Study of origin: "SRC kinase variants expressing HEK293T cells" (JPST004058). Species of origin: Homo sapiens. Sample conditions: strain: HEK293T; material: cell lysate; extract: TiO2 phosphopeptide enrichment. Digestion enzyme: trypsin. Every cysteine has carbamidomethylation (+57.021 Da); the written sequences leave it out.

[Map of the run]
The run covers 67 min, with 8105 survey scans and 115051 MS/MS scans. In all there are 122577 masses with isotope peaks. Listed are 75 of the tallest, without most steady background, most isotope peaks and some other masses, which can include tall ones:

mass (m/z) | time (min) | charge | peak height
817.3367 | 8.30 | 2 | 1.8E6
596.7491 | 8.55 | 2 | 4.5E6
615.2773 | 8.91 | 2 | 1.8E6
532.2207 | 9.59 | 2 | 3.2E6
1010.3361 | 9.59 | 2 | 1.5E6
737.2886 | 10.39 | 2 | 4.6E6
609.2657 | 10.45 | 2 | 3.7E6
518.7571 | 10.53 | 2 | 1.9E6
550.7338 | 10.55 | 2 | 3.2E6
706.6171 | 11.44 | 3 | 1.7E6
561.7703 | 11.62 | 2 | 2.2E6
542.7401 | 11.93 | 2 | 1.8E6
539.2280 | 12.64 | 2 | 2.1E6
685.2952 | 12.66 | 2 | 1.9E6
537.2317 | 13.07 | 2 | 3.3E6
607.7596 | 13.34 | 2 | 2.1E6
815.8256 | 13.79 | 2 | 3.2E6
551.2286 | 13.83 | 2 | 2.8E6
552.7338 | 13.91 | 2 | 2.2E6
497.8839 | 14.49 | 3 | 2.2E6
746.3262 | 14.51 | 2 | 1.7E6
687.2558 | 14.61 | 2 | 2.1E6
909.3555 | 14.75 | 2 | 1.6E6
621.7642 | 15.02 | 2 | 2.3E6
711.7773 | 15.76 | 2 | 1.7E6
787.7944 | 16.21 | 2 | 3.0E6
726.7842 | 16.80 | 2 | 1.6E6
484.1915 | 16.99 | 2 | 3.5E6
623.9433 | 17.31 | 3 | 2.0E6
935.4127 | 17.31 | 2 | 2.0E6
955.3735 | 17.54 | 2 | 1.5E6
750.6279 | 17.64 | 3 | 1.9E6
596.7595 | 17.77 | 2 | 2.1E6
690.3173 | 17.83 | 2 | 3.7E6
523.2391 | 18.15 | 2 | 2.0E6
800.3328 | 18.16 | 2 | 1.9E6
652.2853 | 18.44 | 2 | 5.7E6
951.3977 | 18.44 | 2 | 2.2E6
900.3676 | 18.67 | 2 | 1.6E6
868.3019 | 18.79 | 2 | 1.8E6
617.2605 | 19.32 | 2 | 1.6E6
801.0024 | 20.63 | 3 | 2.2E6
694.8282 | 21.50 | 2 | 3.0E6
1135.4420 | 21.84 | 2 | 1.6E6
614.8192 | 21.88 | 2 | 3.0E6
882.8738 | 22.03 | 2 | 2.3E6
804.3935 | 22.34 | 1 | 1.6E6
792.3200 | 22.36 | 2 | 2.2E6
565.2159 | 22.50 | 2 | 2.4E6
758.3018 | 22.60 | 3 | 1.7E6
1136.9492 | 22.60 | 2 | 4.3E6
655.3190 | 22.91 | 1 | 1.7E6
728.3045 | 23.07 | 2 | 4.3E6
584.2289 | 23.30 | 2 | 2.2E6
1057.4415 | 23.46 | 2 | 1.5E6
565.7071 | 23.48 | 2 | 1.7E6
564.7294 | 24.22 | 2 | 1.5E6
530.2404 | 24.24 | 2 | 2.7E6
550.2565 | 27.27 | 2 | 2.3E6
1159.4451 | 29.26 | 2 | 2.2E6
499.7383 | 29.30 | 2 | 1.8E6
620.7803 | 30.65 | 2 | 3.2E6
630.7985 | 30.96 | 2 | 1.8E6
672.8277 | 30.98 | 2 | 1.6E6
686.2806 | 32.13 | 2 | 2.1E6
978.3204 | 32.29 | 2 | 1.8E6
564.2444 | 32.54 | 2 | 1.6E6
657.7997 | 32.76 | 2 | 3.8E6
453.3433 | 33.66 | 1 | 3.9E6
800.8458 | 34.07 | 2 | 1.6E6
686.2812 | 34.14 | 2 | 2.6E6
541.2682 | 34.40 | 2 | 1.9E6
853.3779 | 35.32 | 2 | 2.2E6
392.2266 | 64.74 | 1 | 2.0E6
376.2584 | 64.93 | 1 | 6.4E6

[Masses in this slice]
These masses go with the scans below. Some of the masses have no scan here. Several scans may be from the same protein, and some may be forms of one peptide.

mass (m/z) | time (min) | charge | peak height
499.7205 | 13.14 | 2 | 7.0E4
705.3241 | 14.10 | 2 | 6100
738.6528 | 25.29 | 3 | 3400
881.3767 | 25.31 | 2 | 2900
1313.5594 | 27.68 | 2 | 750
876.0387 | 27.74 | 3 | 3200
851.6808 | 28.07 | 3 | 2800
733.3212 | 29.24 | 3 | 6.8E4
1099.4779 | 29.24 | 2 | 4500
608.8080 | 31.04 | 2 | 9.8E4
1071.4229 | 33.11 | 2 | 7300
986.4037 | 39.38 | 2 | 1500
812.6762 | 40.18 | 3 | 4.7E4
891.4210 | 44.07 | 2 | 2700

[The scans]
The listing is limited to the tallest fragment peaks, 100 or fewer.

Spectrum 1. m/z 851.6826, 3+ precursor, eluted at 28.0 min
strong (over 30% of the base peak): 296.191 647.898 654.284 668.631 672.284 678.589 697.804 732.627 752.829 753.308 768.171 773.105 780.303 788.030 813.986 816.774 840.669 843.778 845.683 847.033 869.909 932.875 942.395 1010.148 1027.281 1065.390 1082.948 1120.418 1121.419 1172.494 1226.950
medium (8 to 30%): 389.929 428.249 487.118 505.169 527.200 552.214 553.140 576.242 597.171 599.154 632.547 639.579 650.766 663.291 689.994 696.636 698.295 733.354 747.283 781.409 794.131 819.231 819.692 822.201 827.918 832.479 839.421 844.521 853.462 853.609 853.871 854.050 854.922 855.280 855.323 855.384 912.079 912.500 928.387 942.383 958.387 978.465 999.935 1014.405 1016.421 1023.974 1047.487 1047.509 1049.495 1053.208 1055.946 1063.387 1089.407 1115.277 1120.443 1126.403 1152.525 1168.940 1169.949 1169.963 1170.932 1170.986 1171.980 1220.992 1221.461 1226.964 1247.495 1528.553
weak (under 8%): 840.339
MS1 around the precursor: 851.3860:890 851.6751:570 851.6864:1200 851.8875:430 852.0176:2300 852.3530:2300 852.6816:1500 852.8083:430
Peak labels: 527.200: y3 +HY[Phospho]K, 1014.405: y8, 576.242: y9(2+) +H, 654.284: y11(2+) +GV, 697.804: y12(2+) +S, 1063.387: y17(2+), 1120.418: y18(2+) +N, 747.283: y18(3+), 1169.949: y19(2+) +V, 780.303: y19(3+), 813.986: y20(3+) +T, 428.249: b4, 928.387: b7 +Y[Phospho]EQ, 932.875: y16-18(2+), 296.191: b3-18, 845.683: precursor-18(3+)
Sequence: LTVNY[Phospho]EQCASGVHGPEGFHY[Phospho]K, probability 0.60 or LTVNYEQCAS[Phospho]GVHGPEGFHY[Phospho]K, probability 0.30
The doubt is over which residue is modified.
Protein: Interferon-induced, double-stranded RNA-activated protein kinase (EIF2AK2, P19525)

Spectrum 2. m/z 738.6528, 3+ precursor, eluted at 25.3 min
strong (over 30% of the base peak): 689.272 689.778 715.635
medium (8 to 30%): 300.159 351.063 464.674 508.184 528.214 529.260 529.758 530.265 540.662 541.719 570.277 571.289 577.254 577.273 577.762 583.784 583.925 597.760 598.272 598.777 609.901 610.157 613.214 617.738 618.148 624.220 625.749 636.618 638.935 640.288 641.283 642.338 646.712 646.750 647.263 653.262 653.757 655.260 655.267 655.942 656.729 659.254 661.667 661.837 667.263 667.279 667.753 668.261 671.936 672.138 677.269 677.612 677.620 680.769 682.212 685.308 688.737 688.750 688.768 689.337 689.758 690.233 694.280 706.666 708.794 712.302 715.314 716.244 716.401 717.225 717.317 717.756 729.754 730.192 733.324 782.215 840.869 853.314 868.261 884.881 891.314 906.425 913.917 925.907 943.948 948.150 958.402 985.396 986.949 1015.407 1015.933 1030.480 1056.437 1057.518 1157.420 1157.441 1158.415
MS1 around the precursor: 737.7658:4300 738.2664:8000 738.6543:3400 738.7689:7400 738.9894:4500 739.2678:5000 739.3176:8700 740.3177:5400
Peak labels: 716.401: y6, 1057.518: y9 +PED, 529.260: y9(2+), 661.837: y11(2+) +HK, 840.869: y13(2+) +Y[Phospho]D, 638.935: y15(3+) +M[Oxidation]S, 1015.407: y16(2+) +D, 300.159: b3 +ALD, 1157.441: b9, 717.317: precursor-64(3+), 529.758: y9(2+) isotope, 530.265: y9(2+) 2nd isotope
Sequence: ALDM[Oxidation]SY[Phospho]DHKPEDEVELAR, probability 0.90
Protein: Protein phosphatase 1G (PPM1G, O15355)

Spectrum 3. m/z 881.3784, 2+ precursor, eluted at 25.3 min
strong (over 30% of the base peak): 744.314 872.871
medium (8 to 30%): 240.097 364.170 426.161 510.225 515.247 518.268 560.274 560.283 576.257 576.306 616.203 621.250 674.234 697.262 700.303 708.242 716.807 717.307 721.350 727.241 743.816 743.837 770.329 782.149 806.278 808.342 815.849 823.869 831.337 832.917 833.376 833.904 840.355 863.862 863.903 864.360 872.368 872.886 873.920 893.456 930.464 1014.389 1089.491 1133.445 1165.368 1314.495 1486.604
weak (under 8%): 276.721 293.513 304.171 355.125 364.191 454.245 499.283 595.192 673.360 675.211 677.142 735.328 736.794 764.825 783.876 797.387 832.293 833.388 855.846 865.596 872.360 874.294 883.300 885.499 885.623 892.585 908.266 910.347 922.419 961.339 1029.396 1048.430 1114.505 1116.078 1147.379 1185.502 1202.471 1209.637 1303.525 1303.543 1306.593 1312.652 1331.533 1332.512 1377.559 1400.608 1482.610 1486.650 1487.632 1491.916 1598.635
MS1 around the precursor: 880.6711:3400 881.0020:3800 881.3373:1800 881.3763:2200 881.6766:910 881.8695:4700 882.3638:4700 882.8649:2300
Peak labels: 560.274: y4, 673.360: y5 +L, 930.464: y7 +EQ, 700.303: y10(2+) +PY[Phospho]E, 1486.604: y11 +S, 743.816: y11(2+), 832.293: b6, 961.339: b7 +E, 1202.471: b9 +QL, 1331.533: b10 +E, 1314.495: b10-17, 1303.525: a10, 872.368: precursor-18(2+), 872.871: precursor-17(2+)
Sequence: FQSPY[Phospho]EEQLEQQR, probability 0.99
Protein: Golgi integral membrane protein 4 (GOLIM4, O00461)

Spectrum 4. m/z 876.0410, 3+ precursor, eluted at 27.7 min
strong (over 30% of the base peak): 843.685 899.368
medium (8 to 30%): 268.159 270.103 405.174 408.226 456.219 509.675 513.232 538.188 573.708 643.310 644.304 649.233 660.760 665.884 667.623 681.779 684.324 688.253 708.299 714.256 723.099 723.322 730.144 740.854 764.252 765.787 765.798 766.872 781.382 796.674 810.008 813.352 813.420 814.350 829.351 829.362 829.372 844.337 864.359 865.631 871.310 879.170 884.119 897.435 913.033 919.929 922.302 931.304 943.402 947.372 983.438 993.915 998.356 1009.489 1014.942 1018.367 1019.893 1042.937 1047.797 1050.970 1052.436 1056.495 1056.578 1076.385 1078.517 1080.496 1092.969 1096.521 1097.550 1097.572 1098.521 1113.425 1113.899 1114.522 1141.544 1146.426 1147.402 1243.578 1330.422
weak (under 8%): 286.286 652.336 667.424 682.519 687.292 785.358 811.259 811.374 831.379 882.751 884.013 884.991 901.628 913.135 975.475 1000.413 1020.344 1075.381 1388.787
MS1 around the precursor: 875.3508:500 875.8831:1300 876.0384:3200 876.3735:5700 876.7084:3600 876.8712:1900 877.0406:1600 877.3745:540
Peak labels: 1018.367: y9, 509.675: y9(2+), 1075.381: y10 +G, 538.188: y10(2+), 1146.426: y11 +A, 573.708: y11(2+), 765.798: y15(2+), 899.368: y18(2+) +PGI, 643.310: b7, 829.372: b9 +GE, 983.438: b11 +PG, 1096.521: b12 +I, 943.402: y20-98(2+), 811.374: b9-18, 1078.517: b12-18, 513.232: int(PTGEAG)
Sequence: GTEAGQVGEPGIPTGEAGPSCS[Phospho]SASDK, probability 0.30 or GTEAGQVGEPGIPTGEAGPSCSS[Phospho]ASDK, probability 0.30 or GTEAGQVGEPGIPTGEAGPS[Phospho]CSSASDK, probability 0.15 or GTEAGQVGEPGIPTGEAGPSCSSAS[Phospho]DK, probability 0.15
The doubt is over which residue is modified.
Protein: Protein phosphatase 1G (PPM1G, O15355)

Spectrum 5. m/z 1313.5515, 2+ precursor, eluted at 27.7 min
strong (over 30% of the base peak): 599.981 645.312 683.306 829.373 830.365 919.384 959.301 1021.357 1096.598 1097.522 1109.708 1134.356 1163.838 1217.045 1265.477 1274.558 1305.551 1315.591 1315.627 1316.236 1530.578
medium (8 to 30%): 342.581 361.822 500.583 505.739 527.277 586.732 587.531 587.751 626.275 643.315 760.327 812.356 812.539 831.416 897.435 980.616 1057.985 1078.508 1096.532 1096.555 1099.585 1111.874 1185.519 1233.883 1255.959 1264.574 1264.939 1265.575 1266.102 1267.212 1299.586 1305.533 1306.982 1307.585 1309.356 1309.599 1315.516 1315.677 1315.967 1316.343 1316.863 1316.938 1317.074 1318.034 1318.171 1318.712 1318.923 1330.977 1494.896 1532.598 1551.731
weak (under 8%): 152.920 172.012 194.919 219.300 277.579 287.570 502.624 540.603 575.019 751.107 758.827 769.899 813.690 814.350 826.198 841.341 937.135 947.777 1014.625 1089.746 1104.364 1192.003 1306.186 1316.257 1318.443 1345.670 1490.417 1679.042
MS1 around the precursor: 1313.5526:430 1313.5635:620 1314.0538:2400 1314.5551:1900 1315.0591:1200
Peak labels: 1530.578: y15, 643.315: b7, 829.373: b9 +GE, 1096.532: b12 +PGI, 1551.731: b17, 1185.519: y25-98(2+), 626.275: b7-17, 683.306: b8-17, 812.356: b9-17, 1078.508: b12-18, 1264.574: precursor-98(2+)
Sequence: GTEAGQVGEPGIPTGEAGPSCSSAS[Phospho]DK, probability 0.25 or GTEAGQVGEPGIPTGEAGPSCSS[Phospho]ASDK, probability 0.20 or GTEAGQVGEPGIPTGEAGPSCS[Phospho]SASDK, probability 0.10
The doubt is over which residue is modified.
Protein: Protein phosphatase 1G (PPM1G, O15355), if the peptide is right

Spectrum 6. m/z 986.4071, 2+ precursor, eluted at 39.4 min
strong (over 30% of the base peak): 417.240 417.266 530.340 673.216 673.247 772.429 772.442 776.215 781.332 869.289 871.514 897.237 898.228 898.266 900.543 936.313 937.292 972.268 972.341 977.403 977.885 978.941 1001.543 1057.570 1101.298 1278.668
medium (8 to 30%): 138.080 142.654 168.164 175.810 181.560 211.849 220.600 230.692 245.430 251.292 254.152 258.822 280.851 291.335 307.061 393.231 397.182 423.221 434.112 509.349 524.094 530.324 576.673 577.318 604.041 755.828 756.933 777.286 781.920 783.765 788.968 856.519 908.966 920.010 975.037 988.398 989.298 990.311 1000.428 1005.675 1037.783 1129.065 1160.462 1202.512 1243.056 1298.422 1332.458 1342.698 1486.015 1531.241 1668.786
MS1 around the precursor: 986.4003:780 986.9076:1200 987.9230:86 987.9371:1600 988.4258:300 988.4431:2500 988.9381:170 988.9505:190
Peak labels: 417.240: y3 +LER, 530.324: y4 +L, 772.429: y6 +NQ, 871.514: y7 +V, 1057.570: y9 +GE, 972.268: b7, 1101.298: b8 +E, 781.332: y12-17(2+), 897.237: b6-18, 977.403: precursor-18(2+), 977.885: precursor-17(2+)
Sequence: YDDYDY[Phospho]GEVNQLLER, probability 0.50 or YDDY[Phospho]DYGEVNQLLER, probability 0.25 or Y[Phospho]DDYDYGEVNQLLER, probability 0.10
The doubt is over which residue is modified.
Protein: Sestrin-2 (SESN2, P58004) (or a close relative)

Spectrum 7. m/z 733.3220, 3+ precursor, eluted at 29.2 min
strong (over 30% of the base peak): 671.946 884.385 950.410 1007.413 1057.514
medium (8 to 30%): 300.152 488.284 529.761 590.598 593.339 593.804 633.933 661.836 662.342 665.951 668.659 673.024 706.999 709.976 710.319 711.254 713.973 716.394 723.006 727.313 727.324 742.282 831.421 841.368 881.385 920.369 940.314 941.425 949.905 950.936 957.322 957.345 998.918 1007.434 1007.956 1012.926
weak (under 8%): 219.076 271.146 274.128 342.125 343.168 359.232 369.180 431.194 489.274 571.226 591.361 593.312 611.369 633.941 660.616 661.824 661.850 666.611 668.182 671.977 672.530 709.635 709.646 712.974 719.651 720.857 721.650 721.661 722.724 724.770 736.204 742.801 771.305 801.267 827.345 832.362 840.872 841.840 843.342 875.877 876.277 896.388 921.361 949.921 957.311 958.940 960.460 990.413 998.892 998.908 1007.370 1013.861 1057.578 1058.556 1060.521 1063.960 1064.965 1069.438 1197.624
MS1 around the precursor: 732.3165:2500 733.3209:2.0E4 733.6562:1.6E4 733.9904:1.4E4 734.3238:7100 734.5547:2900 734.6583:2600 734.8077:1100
Against scan 2, the neutral mass is about 15.99 Da lighter. Recurring here: scan 2's b3, y6, y9, y11(2+) and y13(2+). Moved by the same mass, divided by the ion's charge: scan 2's y16(2+) to 1007.413.
Peak labels: 488.284: y4, 716.394: y6 +EV, 831.421: y7 +D, 960.460: y8 +E, 1057.514: y9 +P, 593.312: y10(2+) +K, 661.836: y11(2+) +H, 840.872: y13(2+) +Y[Phospho]D, 884.385: y14(2+) +S, 949.905: y15(2+) +M, 1007.413: y16(2+) +D, 671.946: y16(3+), 1063.960: y17(2+) +L, 709.646: y17(3+), 300.152: b3 +ALD, 431.194: b4 +M, 876.277: b7 +SY[Phospho]D, 571.226: b9(2+) +HK, 920.369: b15(2+), 832.362: y13-17(2+), 875.877: y14-17(2+), 998.908: y16-17(2+), 727.313: precursor-18(3+), 950.410: y15(2+) isotope
Sequence: ALDMSY[Phospho]DHKPEDEVELAR, probability 0.99
Protein: Protein phosphatase 1G (PPM1G, O15355)

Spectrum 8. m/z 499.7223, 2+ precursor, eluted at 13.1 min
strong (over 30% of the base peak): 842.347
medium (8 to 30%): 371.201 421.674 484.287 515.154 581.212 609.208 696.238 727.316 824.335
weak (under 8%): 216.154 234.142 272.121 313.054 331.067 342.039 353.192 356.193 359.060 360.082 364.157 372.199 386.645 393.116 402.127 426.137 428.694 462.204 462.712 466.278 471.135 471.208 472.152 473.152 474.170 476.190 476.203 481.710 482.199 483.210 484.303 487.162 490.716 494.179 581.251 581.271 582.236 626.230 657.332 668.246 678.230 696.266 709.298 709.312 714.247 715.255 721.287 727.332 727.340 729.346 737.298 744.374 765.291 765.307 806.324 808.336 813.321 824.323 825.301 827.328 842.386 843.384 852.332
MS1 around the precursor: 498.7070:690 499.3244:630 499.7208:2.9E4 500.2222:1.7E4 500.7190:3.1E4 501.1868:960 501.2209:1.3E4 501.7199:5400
Peak labels: 234.142: y2 +SK, 371.201: y3 +H, 484.287: y4 +I, 727.316: y5 +Y[Phospho], 364.157: y5(2+), 842.347: y6 +D, 421.674: y6(2+), 471.208: y7(2+) +V, 272.121: b3 +GVD, 515.154: b4 +Y[Phospho], 765.291: b6 +IH, 852.332: b7 +S, 353.192: y3-18, 466.278: y4-18, 709.312: y5-18, 824.335: y6-18, 462.204: y7-18(2+), 737.298: a6, 490.716: precursor-18(2+), 331.067: int(DY[Phospho]-28), 359.060: int(DY[Phospho]), 494.179: int(Y[Phospho]IH), 581.212: int(Y[Phospho]IHS), 609.208: int(DY[Phospho]IH)
Sequence: GVDY[Phospho]IHSK, probability 0.99
Protein: Interferon-induced, double-stranded RNA-activated protein kinase (EIF2AK2, P19525)

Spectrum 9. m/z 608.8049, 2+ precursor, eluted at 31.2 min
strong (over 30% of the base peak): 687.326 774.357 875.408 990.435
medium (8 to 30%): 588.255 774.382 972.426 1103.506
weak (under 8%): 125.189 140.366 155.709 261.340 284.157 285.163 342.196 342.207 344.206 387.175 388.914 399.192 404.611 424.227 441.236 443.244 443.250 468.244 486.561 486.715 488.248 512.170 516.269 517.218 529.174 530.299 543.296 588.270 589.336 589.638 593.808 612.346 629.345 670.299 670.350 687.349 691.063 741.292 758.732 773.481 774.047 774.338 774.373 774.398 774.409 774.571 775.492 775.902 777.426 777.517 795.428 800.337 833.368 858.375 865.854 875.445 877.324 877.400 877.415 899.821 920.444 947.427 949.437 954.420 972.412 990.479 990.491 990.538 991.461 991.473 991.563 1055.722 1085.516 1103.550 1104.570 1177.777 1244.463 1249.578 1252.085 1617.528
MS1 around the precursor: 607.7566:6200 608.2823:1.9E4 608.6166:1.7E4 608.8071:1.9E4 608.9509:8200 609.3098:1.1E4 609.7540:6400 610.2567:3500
Peak labels: 517.218: y3 +Y[Phospho]VR, 588.255: y4 +A, 687.326: y5 +V, 774.357: y6 +S, 875.408: y7 +T, 990.435: y8 +D, 1103.506: y9 +L, 342.207: b3 +ILD, 443.250: b4 +T, 629.345: b6 +SV, 670.299: y5-17, 858.375: y7-17, 972.412: y8-18, 486.715: y8-18(2+), 1085.516: y9-18
Sequence: ILDTSVAY[Phospho]VR, probability 0.99
Protein: Kinesin-like protein KIF1B (KIF1B, O60333)

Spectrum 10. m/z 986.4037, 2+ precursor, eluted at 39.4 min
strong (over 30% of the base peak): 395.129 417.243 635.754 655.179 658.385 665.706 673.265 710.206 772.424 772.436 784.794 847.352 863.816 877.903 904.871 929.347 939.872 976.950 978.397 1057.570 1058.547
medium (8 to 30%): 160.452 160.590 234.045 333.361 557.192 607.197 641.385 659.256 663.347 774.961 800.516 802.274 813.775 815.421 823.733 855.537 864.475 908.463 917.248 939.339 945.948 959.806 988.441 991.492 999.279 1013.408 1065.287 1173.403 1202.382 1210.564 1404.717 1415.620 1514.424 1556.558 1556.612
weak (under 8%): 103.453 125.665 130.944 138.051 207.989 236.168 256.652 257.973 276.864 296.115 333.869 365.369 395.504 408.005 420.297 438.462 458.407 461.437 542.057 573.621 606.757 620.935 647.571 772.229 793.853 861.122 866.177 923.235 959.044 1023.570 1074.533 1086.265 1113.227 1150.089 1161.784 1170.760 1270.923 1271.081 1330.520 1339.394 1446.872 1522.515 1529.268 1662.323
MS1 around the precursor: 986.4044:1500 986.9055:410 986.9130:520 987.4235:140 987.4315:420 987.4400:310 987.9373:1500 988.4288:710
Peak labels: 417.243: y3 +LER, 658.385: y5 +QL, 772.436: y6 +N, 1057.570: y9 +GEV, 1415.620: y11 +DY[Phospho], 847.352: y13(2+) +DY, 904.871: y14(2+) +D, 557.192: b4
Sequence: YDDYDY[Phospho]GEVNQLLER, probability 0.98
Protein: Sestrin-2 (SESN2, P58004) (or a close relative)

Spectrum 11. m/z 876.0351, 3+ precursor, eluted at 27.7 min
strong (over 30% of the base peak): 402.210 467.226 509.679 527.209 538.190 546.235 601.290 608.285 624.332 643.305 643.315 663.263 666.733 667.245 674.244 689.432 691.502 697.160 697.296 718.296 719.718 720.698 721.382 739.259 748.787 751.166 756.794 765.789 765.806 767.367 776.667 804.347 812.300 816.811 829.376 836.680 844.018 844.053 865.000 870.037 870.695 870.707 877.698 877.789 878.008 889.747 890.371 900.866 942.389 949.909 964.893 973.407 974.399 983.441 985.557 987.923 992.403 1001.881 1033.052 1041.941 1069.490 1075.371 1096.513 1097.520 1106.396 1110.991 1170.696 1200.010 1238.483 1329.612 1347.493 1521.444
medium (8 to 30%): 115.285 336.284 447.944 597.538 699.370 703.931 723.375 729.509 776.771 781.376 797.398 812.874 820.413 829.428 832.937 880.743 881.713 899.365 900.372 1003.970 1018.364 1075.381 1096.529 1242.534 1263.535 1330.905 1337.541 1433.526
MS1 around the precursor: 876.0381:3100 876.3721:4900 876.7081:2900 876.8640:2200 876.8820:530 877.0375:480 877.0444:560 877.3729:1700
Peak labels: 674.244: y6, 1018.364: y9 +PSC, 509.679: y9(2+), 1075.371: y10 +G, 538.190: y10(2+), 666.733: y13(2+) +GEA, 1433.526: y14 +T, 765.789: y15(2+) +P, 899.365: y18(2+) +PGI, 992.403: y20(2+) +GE, 1041.941: y21(2+) +V, 643.305: b7, 829.376: b9 +GE, 983.441: b11 +PG, 1096.529: b12 +I, 756.794: y15-18(2+), 890.371: y18-18(2+), 527.209: b6-17, 870.037: precursor-18(3+)
Sequence: GTEAGQVGEPGIPTGEAGPSCSSAS[Phospho]DK, probability 0.60 or GTEAGQVGEPGIPTGEAGPSCSS[Phospho]ASDK, probability 0.20 or GTEAGQVGEPGIPTGEAGPSCS[Phospho]SASDK, probability 0.05
The doubt is over which residue is modified.
Protein: Protein phosphatase 1G (PPM1G, O15355)

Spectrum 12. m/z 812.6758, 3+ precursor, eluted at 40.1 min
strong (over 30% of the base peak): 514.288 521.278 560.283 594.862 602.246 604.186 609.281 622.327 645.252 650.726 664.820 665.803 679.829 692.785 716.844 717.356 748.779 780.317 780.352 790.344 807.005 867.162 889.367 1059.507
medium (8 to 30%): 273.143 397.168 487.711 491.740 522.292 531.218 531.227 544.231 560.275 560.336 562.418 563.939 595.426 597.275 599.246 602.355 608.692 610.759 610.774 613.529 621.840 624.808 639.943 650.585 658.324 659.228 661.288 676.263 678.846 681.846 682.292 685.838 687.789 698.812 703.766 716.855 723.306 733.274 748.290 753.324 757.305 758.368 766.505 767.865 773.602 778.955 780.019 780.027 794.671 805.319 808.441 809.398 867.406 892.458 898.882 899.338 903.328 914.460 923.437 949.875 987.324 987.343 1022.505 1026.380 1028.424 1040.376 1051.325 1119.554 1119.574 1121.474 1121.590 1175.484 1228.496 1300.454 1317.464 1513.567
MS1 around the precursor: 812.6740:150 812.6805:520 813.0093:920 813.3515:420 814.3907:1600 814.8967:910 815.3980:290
Peak labels: 521.278: y4, 622.327: y5 +T, 923.437: y7 +DW, 1022.505: y8 +V, 1119.554: y9 +P, 560.283: y9(2+), 624.808: y10(2+) +E, 716.844: y12(2+) +PS, 1317.464: b11, 659.228: b11(2+), 1513.567: b13 +PV, 757.305: b13(2+), 758.368: y13-98(2+), 898.882: y15-17(2+), 676.263: b6-18, 805.319: b7-18, 987.324: b8-17, 1300.454: b11-17, 650.726: b11-17(2+), 748.290: b13-18(2+), 748.779: b13-17(2+), 899.338: b15-17(2+), 949.875: b16-17(2+), 780.019: precursor-98(3+), 807.005: precursor-17(3+)
Sequence: EKT[Phospho]PSAET[Phospho]PSEPVDWTFAQR, probability 0.40 or EKT[Phospho]PS[Phospho]AETPSEPVDWTFAQR, probability 0.30 or EKTPS[Phospho]AET[Phospho]PSEPVDWTFAQR, probability 0.15
The doubt is over which residue is modified.
Protein: Kinesin-like protein KIF1B (KIF1B, O60333)

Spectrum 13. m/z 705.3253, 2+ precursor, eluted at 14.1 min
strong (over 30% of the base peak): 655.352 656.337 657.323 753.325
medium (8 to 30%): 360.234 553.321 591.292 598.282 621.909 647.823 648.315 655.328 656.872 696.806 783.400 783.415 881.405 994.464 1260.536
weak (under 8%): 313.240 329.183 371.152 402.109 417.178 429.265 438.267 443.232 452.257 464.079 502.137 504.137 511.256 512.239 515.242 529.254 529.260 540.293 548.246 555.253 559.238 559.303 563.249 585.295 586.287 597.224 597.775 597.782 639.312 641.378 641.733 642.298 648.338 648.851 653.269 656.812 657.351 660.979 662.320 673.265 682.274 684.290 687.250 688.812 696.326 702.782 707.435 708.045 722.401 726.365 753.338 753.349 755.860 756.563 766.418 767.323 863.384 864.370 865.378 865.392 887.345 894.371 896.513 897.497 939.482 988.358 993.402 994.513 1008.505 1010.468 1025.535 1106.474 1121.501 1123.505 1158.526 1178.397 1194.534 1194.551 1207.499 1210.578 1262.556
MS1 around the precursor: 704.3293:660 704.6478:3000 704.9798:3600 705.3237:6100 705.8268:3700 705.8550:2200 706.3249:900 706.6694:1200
Peak labels: 360.234: y3 +GKR, 753.325: y6 +PES[Phospho], 994.464: y8 +LQ, 1123.505: y9 +E, 1194.551: y10 +A, 597.782: y10(2+), 648.315: y11(2+) +T, 529.260: b5, 657.323: b6 +Q, 429.265: y4-98, 655.352: y6-98, 783.415: y7-98, 863.384: y7-18, 864.370: y7-17, 896.513: y8-98, 1025.535: y9-98, 1106.474: y9-17, 511.256: b5-18, 512.239: b5-17, 639.312: b6-18, 865.392: b8-18, 656.337: precursor-98(2+), 696.326: precursor-18(2+), 696.806: precursor-17(2+)
Sequence: NTAELQPES[Phospho]GKR, probability 0.99
Protein: Protein phosphatase 1G (PPM1G, O15355)

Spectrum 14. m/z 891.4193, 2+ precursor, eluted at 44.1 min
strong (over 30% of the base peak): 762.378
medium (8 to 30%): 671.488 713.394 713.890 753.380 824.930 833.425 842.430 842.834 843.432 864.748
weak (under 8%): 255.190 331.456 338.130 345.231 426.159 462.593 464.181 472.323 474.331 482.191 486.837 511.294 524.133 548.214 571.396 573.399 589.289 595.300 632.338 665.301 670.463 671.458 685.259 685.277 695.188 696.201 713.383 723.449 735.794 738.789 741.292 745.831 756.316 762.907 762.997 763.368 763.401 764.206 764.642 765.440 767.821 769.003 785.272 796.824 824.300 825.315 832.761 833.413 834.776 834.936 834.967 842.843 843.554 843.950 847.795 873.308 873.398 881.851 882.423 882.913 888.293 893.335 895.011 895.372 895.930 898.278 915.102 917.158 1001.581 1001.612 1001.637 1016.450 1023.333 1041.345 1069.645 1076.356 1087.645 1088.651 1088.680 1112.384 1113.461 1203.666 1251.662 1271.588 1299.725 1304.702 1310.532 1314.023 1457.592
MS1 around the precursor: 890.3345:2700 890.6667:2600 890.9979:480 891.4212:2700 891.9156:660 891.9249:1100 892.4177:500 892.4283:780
Peak labels: 472.323: y4, 571.396: y5 +V, 670.463: y6 +V, 1087.645: y11, 762.378: y15(2+), 695.188: b6, 1041.345: b10, 1112.384: b11 +A, 1310.532: b13 +VV, 1069.645: y11-18, 713.394: y15-98(2+), 753.380: y15-18(2+), 338.130: b3-18, 482.191: b5-98, 764.206: b7-18, 1023.333: b10-18, 1113.461: b12-98, 842.430: precursor-98(2+), 882.423: precursor-18(2+), 882.913: precursor-17(2+)
Sequence: EEPGS[Phospho]DSGTTAVVALIR, probability 0.80 or EEPGSDS[Phospho]GTTAVVALIR, probability 0.10
The doubt is over which residue is modified.
Protein: Protein phosphatase 1G (PPM1G, O15355)

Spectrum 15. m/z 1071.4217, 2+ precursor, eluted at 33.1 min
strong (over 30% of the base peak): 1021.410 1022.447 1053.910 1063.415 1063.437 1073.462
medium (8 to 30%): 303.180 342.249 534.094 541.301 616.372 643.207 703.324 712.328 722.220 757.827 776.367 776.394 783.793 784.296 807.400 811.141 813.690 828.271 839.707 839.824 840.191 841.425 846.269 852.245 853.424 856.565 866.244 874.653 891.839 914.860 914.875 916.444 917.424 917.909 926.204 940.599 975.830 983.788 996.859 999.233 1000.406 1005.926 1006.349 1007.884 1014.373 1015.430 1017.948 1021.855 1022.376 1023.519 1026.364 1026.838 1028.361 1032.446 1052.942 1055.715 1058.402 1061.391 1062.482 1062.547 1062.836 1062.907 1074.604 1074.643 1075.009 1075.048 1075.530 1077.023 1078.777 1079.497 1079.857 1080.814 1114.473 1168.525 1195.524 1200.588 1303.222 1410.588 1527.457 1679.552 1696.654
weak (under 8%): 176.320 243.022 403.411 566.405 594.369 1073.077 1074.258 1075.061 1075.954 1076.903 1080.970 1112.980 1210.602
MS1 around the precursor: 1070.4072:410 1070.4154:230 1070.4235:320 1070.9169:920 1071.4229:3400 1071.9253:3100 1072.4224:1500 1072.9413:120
Peak labels: 303.180: y2 +QR, 616.372: y5 +SLI, 916.444: y7 +GY[Phospho], 1168.525: y9 +DH, 828.271: b6-17, 1022.447: precursor-98(2+), 1062.907: precursor-17(2+)
Sequence: AQDY[Phospho]TWEDHGY[Phospho]SLIQR, probability 0.80 or AQDYT[Phospho]WEDHGY[Phospho]SLIQR, probability 0.10
The doubt is over which residue is modified.
Protein: Sestrin-2 (SESN2, P58004)

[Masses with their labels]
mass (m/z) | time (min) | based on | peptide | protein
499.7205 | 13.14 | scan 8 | GVDY[Phospho]IHSK | EIF2AK2
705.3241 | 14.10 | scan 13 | NTAELQPES[Phospho]GKR | PPM1G
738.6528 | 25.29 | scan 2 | ALDM[Oxidation]SY[Phospho]DHKPEDEVELAR | PPM1G
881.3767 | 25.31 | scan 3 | FQSPY[Phospho]EEQLEQQR | GOLIM4
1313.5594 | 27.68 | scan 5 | GTEAGQVGEPGIPTGEAGPSCSSAS[Phospho]DK (only a guess) | PPM1G, if the peptide is right
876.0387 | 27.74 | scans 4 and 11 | GTEAGQVGEPGIPTGEAGPSCSSAS[Phospho]DK (site uncertain) | PPM1G
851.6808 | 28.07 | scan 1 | LTVNY[Phospho]EQCASGVHGPEGFHY[Phospho]K (site uncertain) | EIF2AK2
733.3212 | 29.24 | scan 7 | ALDMSY[Phospho]DHKPEDEVELAR | PPM1G
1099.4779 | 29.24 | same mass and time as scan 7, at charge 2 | ALDMSY[Phospho]DHKPEDEVELAR | PPM1G
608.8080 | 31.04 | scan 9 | ILDTSVAY[Phospho]VR | KIF1B
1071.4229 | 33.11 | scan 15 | AQDY[Phospho]TWEDHGY[Phospho]SLIQR (site uncertain) | SESN2
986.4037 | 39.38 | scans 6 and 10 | YDDYDY[Phospho]GEVNQLLER | SESN2 (or a close relative)
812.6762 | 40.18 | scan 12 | EKT[Phospho]PSAET[Phospho]PSEPVDWTFAQR (site uncertain) | KIF1B
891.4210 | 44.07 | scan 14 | EEPGS[Phospho]DSGTTAVVALIR (site uncertain) | PPM1G

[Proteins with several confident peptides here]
- Scans 1 and 8: 2 peptides of Interferon-induced, double-stranded RNA-activated protein kinase (EIF2AK2, P19525). These scans cover residues 114-134 and 401-408 of its 551 residues.
- Scans 2, 4, 7, 11, 13 and 14: 4 peptides of Protein phosphatase 1G (PPM1G, O15355). These scans cover residues 221-247, 321-337, 359-376 and 509-520 of its 546 residues. Scan 5 may belong here too.
- Scans 6, 10 and 15: 2 peptides of Sestrin-2 (SESN2, P58004). These scans cover residues 339-354 and 405-419 of its 480 residues. 1 of the peptides could also come from a close relative.
- Scans 9 and 12: 2 peptides of Kinesin-like protein KIF1B (KIF1B, O60333). These scans cover residues 645-664 and 1464-1473 of its 1816 residues.